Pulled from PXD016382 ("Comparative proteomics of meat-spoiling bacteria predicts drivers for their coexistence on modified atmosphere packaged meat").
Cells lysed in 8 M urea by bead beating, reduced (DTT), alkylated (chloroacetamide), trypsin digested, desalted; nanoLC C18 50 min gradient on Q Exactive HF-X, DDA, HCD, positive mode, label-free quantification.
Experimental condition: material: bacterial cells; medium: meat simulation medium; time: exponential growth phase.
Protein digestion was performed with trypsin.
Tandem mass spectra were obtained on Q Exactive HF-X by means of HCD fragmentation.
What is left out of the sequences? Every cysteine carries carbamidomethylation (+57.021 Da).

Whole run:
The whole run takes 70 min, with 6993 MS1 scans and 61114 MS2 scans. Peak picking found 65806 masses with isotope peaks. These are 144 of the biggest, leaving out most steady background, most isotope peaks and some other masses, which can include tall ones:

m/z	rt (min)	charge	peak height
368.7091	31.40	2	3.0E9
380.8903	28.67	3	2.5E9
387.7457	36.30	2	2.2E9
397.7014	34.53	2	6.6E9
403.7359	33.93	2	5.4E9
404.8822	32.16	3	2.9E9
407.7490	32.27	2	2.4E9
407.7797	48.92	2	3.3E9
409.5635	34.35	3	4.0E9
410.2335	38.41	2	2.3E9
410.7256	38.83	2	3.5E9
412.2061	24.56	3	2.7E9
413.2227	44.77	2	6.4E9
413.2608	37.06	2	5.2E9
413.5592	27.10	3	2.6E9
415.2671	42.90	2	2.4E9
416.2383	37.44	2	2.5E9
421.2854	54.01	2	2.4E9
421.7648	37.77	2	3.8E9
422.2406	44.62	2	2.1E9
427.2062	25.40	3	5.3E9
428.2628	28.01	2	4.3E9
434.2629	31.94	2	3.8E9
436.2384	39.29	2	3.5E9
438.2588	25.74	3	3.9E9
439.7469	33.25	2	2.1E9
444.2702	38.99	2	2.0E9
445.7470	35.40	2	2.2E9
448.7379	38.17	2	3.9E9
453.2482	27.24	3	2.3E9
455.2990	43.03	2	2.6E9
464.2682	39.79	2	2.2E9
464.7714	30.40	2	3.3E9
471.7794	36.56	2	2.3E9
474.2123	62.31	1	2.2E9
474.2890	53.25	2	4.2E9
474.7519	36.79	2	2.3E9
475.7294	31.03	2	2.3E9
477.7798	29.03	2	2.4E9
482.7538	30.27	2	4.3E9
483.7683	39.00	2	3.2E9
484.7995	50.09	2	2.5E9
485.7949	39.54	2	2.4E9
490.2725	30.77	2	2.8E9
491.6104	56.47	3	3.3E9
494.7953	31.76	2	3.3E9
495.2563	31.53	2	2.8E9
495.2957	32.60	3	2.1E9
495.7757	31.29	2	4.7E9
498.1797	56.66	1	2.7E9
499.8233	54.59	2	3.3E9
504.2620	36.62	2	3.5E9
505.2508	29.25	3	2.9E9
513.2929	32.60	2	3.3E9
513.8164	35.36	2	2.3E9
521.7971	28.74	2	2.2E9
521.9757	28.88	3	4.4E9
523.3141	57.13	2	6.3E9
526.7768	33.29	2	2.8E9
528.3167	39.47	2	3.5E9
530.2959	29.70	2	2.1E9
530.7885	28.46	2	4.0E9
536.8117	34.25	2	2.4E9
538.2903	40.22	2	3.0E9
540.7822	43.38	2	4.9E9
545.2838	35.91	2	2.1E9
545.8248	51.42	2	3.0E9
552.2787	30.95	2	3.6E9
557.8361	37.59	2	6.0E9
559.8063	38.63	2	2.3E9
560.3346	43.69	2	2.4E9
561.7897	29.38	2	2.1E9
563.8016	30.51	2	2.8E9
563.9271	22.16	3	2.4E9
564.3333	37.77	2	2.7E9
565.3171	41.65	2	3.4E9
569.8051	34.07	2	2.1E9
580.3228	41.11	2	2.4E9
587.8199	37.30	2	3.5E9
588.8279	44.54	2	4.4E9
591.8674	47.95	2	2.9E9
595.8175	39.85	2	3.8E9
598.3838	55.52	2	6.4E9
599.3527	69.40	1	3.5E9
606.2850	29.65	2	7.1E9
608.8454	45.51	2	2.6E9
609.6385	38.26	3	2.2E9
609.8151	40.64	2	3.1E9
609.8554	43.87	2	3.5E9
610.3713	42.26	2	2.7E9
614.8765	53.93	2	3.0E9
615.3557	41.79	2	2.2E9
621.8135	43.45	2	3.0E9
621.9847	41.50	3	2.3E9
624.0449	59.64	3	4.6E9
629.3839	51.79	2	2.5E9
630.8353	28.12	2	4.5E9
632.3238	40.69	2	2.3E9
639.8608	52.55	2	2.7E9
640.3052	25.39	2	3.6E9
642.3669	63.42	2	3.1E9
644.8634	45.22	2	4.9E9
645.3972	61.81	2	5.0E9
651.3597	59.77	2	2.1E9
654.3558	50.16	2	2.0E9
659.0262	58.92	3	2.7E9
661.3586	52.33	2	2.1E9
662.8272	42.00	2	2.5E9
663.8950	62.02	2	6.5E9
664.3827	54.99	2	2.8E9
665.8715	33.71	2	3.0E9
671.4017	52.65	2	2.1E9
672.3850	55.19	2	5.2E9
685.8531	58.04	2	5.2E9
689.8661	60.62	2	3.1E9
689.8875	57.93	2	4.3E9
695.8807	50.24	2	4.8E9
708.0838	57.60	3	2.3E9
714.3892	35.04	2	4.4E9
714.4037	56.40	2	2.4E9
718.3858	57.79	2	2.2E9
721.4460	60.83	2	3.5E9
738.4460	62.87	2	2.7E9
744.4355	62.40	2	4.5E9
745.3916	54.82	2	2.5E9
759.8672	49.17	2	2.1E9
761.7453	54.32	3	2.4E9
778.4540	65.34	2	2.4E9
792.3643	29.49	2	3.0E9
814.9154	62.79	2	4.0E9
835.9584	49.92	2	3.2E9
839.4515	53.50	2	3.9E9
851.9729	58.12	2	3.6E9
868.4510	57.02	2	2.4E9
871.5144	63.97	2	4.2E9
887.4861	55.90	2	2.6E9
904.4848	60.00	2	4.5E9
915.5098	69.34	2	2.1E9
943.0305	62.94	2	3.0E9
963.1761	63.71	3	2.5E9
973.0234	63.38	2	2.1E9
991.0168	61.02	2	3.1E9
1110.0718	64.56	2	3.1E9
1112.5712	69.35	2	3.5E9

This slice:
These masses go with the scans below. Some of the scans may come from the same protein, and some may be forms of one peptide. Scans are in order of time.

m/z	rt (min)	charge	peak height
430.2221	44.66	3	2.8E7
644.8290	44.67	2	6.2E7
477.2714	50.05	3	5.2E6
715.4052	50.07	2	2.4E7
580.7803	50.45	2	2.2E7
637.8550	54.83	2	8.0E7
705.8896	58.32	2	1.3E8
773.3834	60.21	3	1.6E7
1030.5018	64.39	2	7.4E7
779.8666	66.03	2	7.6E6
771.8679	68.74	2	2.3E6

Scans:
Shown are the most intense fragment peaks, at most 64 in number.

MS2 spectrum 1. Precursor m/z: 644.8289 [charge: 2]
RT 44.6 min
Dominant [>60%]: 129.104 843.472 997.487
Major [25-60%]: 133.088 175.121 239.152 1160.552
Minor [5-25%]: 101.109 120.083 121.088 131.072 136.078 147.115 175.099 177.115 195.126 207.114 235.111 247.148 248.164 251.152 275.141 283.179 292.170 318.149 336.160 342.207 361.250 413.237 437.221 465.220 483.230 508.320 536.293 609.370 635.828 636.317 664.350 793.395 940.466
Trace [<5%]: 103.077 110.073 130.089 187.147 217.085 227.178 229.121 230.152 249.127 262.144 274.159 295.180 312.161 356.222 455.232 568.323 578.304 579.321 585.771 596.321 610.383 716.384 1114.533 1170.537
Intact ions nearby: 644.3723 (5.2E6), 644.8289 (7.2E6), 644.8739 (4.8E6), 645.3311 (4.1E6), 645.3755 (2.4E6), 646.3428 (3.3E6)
Best match: KYGFEQVFDR
Reliability: high
Source protein: N-acetyltransferase domain-containing protein (CKN69_01220, A0A7Z8G5A2)
Matched peaks:
m/z 101.109: a1
m/z 120.083: imm. F
m/z 136.078: imm. Y
m/z 175.121: y1
m/z 274.159: b2-H2O
m/z 275.141: b2-NH3
m/z 292.170: b2
m/z 437.221: y3
m/z 536.293: y4
m/z 635.828: precursor-H2O++
m/z 636.317: precursor-NH3++
m/z 664.350: y5
m/z 793.395: y6
m/z 940.466: y7
m/z 997.487: y8
m/z 1114.533: b9
m/z 1160.552: y9

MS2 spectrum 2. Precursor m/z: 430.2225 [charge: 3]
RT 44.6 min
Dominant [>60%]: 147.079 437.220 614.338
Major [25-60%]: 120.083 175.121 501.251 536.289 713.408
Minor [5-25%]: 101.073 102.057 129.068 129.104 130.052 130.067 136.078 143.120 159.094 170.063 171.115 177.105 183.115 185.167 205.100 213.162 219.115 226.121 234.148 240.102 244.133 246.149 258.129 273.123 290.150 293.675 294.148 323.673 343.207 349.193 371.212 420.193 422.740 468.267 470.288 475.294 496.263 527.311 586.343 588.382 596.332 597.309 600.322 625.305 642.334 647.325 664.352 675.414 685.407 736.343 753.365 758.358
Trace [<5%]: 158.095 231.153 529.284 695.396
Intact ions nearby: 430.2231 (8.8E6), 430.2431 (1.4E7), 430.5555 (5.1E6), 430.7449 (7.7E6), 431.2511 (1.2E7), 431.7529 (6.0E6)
The same neutral mass as scan 1, at another charge and at about the same time. Shared peaks include that scan's y1, y3, y4 and y5.
Best match: KYGFEQVFDR
Reliability: high
Source protein: N-acetyltransferase domain-containing protein (CKN69_01220, A0A7Z8G5A2)
Matched peaks:
m/z 101.073: imm. Q
m/z 102.057: imm. E
m/z 120.083: imm. F
m/z 136.078: imm. Y
m/z 158.095: y1-NH3
m/z 175.121: y1
m/z 219.115: y3++
m/z 273.123: y2-NH3
m/z 290.150: y2
m/z 323.673: y5-H2O++
m/z 349.193: b3
m/z 420.193: y3-NH3
m/z 437.220: y3
m/z 468.267: a4
m/z 496.263: b4
m/z 536.289: y4
m/z 597.309: a5
m/z 625.305: b5
m/z 647.325: y5-NH3
m/z 664.352: y5
m/z 736.343: b6-NH3
m/z 753.365: b6

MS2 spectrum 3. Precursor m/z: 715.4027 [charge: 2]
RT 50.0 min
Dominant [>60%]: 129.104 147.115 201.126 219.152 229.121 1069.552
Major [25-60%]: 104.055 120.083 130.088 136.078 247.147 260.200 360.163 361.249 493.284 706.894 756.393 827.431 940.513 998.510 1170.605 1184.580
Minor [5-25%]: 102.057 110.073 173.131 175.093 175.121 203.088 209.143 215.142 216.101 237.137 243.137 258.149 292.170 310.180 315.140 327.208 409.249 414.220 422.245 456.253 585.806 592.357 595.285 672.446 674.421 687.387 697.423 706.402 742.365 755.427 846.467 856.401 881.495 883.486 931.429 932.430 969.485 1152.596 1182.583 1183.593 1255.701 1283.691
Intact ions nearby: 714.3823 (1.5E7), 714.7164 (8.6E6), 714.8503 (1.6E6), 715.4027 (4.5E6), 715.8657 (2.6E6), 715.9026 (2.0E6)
Best match: RLQWGDALETLK
Reliability: high
Source protein: N-acetyltransferase domain-containing protein (CKN69_01220, A0A7Z8G5A2)
Matched peaks:
m/z 102.057: imm. E
m/z 129.104: y1-H2O
m/z 130.088: y1-NH3
m/z 147.115: y1
m/z 260.200: y2
m/z 361.249: y3
m/z 414.220: b7++
m/z 585.806: b10++
m/z 674.421: y6
m/z 706.402: precursor-H2O++
m/z 706.894: precursor-NH3++
m/z 756.393: b6
m/z 827.431: b7
m/z 846.467: y8
m/z 940.513: b8
m/z 1069.552: b9
m/z 1152.596: b10-H2O
m/z 1170.605: b10
m/z 1255.701: a11
m/z 1283.691: b11

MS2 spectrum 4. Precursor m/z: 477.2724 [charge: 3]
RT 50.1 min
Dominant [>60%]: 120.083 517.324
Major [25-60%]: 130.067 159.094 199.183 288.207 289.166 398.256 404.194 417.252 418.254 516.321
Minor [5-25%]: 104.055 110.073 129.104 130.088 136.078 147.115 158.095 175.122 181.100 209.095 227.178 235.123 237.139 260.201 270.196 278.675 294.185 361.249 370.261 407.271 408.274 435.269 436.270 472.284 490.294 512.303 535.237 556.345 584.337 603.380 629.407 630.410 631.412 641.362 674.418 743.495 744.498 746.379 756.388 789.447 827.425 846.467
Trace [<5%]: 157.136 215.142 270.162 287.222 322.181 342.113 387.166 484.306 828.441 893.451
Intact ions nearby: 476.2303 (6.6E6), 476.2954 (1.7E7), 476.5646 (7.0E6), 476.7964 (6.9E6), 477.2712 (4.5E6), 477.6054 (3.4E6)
The same neutral mass as scan 3, in a different charge state and at about the same time. Recurring here: that scan's b6, b7, y1, y2, y3, y6 and y8.
Best match: RLQWGDALETLK
Reliability: high
Source protein: N-acetyltransferase domain-containing protein (CKN69_01220, A0A7Z8G5A2)
Matched peaks:
m/z 129.104: y1-H2O
m/z 130.088: y1-NH3
m/z 147.115: y1
m/z 159.094: imm. W
m/z 237.139: y4-NH3++
m/z 260.201: y2
m/z 270.196: b2
m/z 361.249: y3
m/z 370.261: a3
m/z 398.256: b3
m/z 472.284: y4-H2O
m/z 490.294: y4
m/z 556.345: a4
m/z 584.337: b4
m/z 603.380: y5
m/z 641.362: b5
m/z 674.418: y6
m/z 756.388: b6
m/z 789.447: y7
m/z 827.425: b7
m/z 846.467: y8

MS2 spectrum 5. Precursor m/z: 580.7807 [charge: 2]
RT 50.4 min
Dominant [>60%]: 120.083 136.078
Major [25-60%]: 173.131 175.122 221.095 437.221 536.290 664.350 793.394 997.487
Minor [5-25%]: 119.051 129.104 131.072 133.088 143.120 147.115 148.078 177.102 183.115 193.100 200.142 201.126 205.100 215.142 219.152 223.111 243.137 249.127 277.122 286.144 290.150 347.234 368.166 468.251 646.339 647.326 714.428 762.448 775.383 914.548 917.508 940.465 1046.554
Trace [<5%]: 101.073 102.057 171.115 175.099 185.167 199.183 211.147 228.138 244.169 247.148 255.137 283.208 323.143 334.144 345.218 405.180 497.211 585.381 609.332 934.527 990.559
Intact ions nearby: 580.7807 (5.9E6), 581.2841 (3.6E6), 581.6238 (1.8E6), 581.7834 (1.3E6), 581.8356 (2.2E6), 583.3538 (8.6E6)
Compared with scan 1, the neutral mass is about 128.10 Da lighter. The peaks in common include that scan's y1, y3, y4, y5, y6, y7 and y8.
Best match: YGFEQVFDR
Reliability: high
Source protein: N-acetyltransferase domain-containing protein (CKN69_01220, A0A7Z8G5A2)
Matched peaks:
m/z 101.073: imm. Q
m/z 102.057: imm. E
m/z 120.083: imm. F
m/z 136.078: imm. Y
m/z 175.122: y1
m/z 193.100: a2
m/z 200.142: int QV-CO
m/z 205.100: int GF
m/z 219.152: int VF-CO
m/z 221.095: b2
m/z 228.138: int QV
m/z 247.148: int VF
m/z 249.127: int FE-CO
m/z 277.122: int FE
m/z 290.150: y2
m/z 334.144: int GFE
m/z 368.166: b3
m/z 405.180: int FEQ
m/z 437.221: y3
m/z 497.211: b4
m/z 536.290: y4
m/z 646.339: y5-H2O
m/z 647.326: y5-NH3
m/z 664.350: y5
m/z 775.383: y6-H2O
m/z 793.394: y6
m/z 940.465: y7
m/z 997.487: y8

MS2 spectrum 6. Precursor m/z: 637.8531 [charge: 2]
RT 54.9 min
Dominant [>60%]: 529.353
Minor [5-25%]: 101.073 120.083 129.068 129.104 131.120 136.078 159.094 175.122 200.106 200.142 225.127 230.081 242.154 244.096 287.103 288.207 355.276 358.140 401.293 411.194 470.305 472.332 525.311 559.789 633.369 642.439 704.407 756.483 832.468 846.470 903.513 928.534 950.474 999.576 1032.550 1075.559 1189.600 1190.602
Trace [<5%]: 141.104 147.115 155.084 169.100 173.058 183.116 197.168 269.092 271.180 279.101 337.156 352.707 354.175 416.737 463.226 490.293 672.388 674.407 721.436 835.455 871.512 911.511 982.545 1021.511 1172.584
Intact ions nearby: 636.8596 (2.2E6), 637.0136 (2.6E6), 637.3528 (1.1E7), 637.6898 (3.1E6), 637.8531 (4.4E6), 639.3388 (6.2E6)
Best match: LQWGDALETLK selected as M+1
Reliability: fairly high
Source protein: N-acetyltransferase domain-containing protein (CKN69_01220, A0A7Z8G5A2)
Matched peaks:
m/z 101.073: imm. Q
m/z 129.104: y1-H2O
m/z 147.115: y1
m/z 159.094: imm. W
m/z 225.127: b2-NH3
m/z 242.154: b2
m/z 490.293: y4
m/z 846.470: y8
m/z 1032.550: y9

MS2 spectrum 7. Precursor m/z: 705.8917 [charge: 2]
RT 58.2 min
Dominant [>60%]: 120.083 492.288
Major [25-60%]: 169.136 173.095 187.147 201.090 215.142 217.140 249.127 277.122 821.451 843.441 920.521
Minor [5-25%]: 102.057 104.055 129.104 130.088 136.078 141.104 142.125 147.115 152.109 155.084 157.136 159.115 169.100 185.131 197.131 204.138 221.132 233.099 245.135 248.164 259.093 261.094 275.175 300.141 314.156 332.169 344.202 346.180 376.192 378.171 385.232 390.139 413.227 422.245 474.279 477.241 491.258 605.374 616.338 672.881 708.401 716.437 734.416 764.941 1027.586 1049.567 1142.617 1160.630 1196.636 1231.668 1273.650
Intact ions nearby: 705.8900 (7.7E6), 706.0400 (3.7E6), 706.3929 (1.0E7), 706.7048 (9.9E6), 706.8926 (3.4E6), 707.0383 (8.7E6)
Best match: LTFEVSELPFTK
Reliability: high
Source protein: N-acetyltransferase domain-containing protein (CKN69_01220, A0A7Z8G5A2)
Matched peaks:
m/z 102.057: imm. E
m/z 120.083: imm. F
m/z 129.104: y1-H2O
m/z 130.088: y1-NH3
m/z 147.115: y1
m/z 187.147: a2
m/z 197.131: b2-H2O
m/z 215.142: b2
m/z 221.132: int TF-CO
m/z 248.164: y2
m/z 249.127: int TF
m/z 277.122: int FE
m/z 344.202: b3-H2O
m/z 346.180: int PFT
m/z 376.192: int FEV
m/z 378.171: int TFE
m/z 474.279: y4-H2O
m/z 477.241: int TFEV
m/z 491.258: b4
m/z 492.288: y4
m/z 605.374: y5
m/z 734.416: y6
m/z 821.451: y7
m/z 920.521: y8
m/z 1049.567: y9
m/z 1196.636: y10
Probably mixed in: IMSVPAMIMDHQQVIFGAK (3+, m/z 706.04): b2 245.135, y3 275.175, b3 332.169, y4 422.245, y9 1027.586, y10 1142.617, y11 1273.650

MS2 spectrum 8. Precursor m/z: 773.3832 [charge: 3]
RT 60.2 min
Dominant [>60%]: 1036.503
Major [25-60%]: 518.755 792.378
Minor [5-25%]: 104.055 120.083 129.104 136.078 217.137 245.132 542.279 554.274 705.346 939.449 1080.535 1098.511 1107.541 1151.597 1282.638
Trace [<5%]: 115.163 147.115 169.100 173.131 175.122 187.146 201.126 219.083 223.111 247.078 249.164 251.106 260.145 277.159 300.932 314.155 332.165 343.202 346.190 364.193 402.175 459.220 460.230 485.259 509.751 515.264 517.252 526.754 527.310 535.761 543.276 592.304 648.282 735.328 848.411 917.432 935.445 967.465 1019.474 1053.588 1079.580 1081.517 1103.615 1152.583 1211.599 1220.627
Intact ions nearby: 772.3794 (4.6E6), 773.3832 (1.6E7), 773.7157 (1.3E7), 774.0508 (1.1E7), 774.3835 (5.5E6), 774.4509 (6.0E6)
Best match: MKEAGMSLSYLAPFSYGFYR
Reliability: high
Source protein: N-acetyltransferase domain-containing protein (CKN69_01220, A0A7Z8G5A2)
Matched peaks:
m/z 104.055: imm. M
m/z 120.083: imm. F
m/z 136.078: imm. Y
m/z 169.100: int AP
m/z 173.131: int SL-CO
m/z 175.122: y1
m/z 201.126: int SL
m/z 217.137: int PF-CO
m/z 219.083: int MS
m/z 223.111: int SY-CO
m/z 245.132: int PF
m/z 249.164: int YL-CO
m/z 251.106: int SY
m/z 260.145: b2
m/z 277.159: int YL
m/z 314.155: int PFS-H2O
m/z 332.165: int PFS
m/z 364.193: int LSY
m/z 459.220: b9-H2O++
m/z 460.230: b4
m/z 485.259: y3
m/z 509.751: y8-H2O++
m/z 517.252: b5
m/z 518.755: y8++
m/z 542.279: y4
m/z 554.274: y9++
m/z 705.346: y5
m/z 735.328: b7
m/z 792.378: y6
m/z 848.411: b8
m/z 935.445: b9
m/z 939.449: y7
m/z 1019.474: y8-NH3
m/z 1036.503: y8
m/z 1098.511: b10
m/z 1107.541: y9
m/z 1211.599: b11
m/z 1220.627: y10
m/z 1282.638: b12

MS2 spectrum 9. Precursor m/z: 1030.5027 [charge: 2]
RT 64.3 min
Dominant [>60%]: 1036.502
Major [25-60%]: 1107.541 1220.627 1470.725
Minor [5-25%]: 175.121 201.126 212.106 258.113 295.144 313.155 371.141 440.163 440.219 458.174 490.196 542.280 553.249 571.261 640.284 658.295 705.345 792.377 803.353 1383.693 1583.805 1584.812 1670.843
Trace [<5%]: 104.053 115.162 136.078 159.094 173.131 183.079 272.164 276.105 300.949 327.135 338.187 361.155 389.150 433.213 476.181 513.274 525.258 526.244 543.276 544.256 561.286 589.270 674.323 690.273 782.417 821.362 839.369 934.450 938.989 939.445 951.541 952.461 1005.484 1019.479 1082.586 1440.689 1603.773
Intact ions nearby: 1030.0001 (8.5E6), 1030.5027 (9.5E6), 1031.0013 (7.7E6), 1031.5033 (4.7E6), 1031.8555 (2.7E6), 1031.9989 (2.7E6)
Best match: EAGMSLSYLAPFSYGFYR selected as M+1
Reliability: high
Source protein: N-acetyltransferase domain-containing protein (CKN69_01220, A0A7Z8G5A2)
Matched peaks:
m/z 104.053: imm. M
m/z 136.078: imm. Y
m/z 173.131: int SL-CO
m/z 175.121: y1
m/z 183.079: b2-H2O
m/z 201.126: int SL
m/z 258.113: b3
m/z 276.105: int GMS
m/z 338.187: y2
m/z 371.141: b4-H2O
m/z 389.150: b4
m/z 458.174: b5-H2O
m/z 542.280: y4
m/z 571.261: b6-H2O
m/z 589.270: b6
m/z 658.295: b7-H2O
m/z 705.345: y5
m/z 792.377: y6
m/z 821.362: b8-H2O
m/z 839.369: b8
m/z 934.450: b9-H2O
m/z 939.445: y7
m/z 952.461: b9
m/z 1005.484: b10-H2O
m/z 1019.479: y8-NH3
m/z 1036.502: y8
m/z 1107.541: y9
m/z 1220.627: y10
m/z 1383.693: y11
m/z 1470.725: y12
m/z 1583.805: y13
m/z 1584.812: y13 iso1
m/z 1670.843: y14

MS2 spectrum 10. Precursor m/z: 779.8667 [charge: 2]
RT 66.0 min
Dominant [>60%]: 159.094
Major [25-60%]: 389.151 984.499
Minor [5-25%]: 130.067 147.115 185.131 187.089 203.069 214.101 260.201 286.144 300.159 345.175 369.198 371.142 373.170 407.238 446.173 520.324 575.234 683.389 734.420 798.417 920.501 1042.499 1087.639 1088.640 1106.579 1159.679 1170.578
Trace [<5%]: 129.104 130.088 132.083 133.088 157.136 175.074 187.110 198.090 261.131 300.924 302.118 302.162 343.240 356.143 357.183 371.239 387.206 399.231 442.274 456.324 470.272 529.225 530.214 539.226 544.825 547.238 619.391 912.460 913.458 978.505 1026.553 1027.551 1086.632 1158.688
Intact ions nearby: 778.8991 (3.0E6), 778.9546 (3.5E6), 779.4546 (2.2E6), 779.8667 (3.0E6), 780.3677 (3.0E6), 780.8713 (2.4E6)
Best match: SDWWWDYLM(ox)LK
Reliability: high
Source protein: N-acetyltransferase domain-containing protein (CKN69_01220, A0A7Z8G5A2)
Matched peaks:
m/z 129.104: y1-H2O
m/z 130.088: y1-NH3
m/z 147.115: y1
m/z 159.094: imm. W
m/z 175.074: a2
m/z 203.069: b2
m/z 260.201: y2
m/z 261.131: int LM(ox)
m/z 302.118: int DW
m/z 343.240: y3-CH4SO
m/z 345.175: int WW-CO
m/z 371.142: b3-H2O
m/z 373.170: int WW
m/z 389.151: b3
m/z 407.238: y3
m/z 456.324: y4-CH4SO
m/z 520.324: y4
m/z 539.226: int DYLM(ox)
m/z 547.238: a4
m/z 575.234: b4
m/z 619.391: y5-CH4SO
m/z 683.389: y5
m/z 734.420: y6-CH4SO
m/z 798.417: y6
m/z 920.501: y7-CH4SO
m/z 984.499: y7
m/z 1106.579: y8-CH4SO
m/z 1170.578: y8

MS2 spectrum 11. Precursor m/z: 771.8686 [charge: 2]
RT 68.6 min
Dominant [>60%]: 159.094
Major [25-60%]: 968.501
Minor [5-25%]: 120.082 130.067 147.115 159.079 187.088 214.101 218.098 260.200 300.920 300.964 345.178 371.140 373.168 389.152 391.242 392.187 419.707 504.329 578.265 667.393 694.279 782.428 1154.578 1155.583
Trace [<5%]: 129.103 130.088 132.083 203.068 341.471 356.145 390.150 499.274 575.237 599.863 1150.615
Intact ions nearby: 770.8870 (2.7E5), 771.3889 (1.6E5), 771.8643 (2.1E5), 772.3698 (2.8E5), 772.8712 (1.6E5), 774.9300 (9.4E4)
Against scan 10, this peptide measures about 16.00 Da lighter. The peaks in common include that scan's b2, b3, b4, y1 and y2. Moved by the same mass: that scan's y3 to 391.242, y4 to 504.329, y5 to 667.393, y6 to 782.428, y7 to 968.501.
Best match: SDWWWDYLMLK
Reliability: high
Source protein: N-acetyltransferase domain-containing protein (CKN69_01220, A0A7Z8G5A2)
Matched peaks:
m/z 129.103: y1-H2O
m/z 130.088: y1-NH3
m/z 147.115: y1
m/z 159.094: imm. W
m/z 203.068: b2
m/z 260.200: y2
m/z 345.178: int WW-CO
m/z 371.140: b3-H2O
m/z 373.168: int WW
m/z 389.152: b3
m/z 391.242: y3
m/z 392.187: int DYL
m/z 504.329: y4
m/z 575.237: b4
m/z 578.265: int WDYL
m/z 667.393: y5
m/z 782.428: y6
m/z 968.501: y7
m/z 1154.578: y8
m/z 1155.583: y8 iso1

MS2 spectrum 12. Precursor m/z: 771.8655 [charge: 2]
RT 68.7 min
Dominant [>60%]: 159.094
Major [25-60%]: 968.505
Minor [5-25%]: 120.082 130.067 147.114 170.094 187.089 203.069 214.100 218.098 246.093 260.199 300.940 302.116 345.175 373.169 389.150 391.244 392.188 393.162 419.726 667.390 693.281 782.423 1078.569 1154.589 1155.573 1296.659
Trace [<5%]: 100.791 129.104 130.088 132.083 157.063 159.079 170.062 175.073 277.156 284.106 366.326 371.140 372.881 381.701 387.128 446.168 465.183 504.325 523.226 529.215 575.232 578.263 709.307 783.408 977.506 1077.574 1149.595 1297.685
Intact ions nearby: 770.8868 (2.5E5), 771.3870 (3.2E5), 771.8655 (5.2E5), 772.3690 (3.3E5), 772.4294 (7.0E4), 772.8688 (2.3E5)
The same precursor as scan 11 and at about the same time. The peaks in common include that scan's y1, y2, y3, y4, y5, y6, y7 and y8.
Best match: SDWWWDYLMLK
Reliability: fairly high
Source protein: N-acetyltransferase domain-containing protein (CKN69_01220, A0A7Z8G5A2)
Matched peaks:
m/z 129.104: y1-H2O
m/z 130.088: y1-NH3
m/z 147.114: y1
m/z 159.094: imm. W
m/z 175.073: a2
m/z 203.069: b2
m/z 260.199: y2
m/z 277.156: int YL
m/z 302.116: int DW
m/z 345.175: int WW-CO
m/z 371.140: b3-H2O
m/z 373.169: int WW
m/z 389.150: b3
m/z 391.244: y3
m/z 392.188: int DYL
m/z 465.183: int WDY
m/z 504.325: y4
m/z 523.226: int DYLM
m/z 575.232: b4
m/z 667.390: y5
m/z 782.423: y6
m/z 968.505: y7
m/z 1154.589: y8

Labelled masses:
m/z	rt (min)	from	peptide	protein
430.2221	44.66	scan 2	KYGFEQVFDR	N-acetyltransferase domain-containing protein (A0A7Z8G5A2)
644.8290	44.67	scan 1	KYGFEQVFDR	N-acetyltransferase domain-containing protein (A0A7Z8G5A2)
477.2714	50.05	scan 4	RLQWGDALETLK	N-acetyltransferase domain-containing protein (A0A7Z8G5A2)
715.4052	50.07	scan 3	RLQWGDALETLK	N-acetyltransferase domain-containing protein (A0A7Z8G5A2)
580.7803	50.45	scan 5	YGFEQVFDR	N-acetyltransferase domain-containing protein (A0A7Z8G5A2)
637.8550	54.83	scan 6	LQWGDALETLK selected as M+1	N-acetyltransferase domain-containing protein (A0A7Z8G5A2)
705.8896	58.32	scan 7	LTFEVSELPFTK	N-acetyltransferase domain-containing protein (A0A7Z8G5A2)
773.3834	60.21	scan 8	MKEAGMSLSYLAPFSYGFYR	N-acetyltransferase domain-containing protein (A0A7Z8G5A2)
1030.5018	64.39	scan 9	EAGMSLSYLAPFSYGFYR selected as M+1	N-acetyltransferase domain-containing protein (A0A7Z8G5A2)
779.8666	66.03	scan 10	SDWWWDYLM(ox)LK	N-acetyltransferase domain-containing protein (A0A7Z8G5A2)
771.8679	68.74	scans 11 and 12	SDWWWDYLMLK	N-acetyltransferase domain-containing protein (A0A7Z8G5A2)

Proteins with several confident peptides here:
- Scans 1, 2, 3, 4, 5, 6, 7, 8, 9, 10, 11 and 12: 8 peptides of N-acetyltransferase domain-containing protein (CKN69_01220, A0A7Z8G5A2). These scans cover residues 102-131, 134-145, 153-164 and 181-191 of its 394 residues.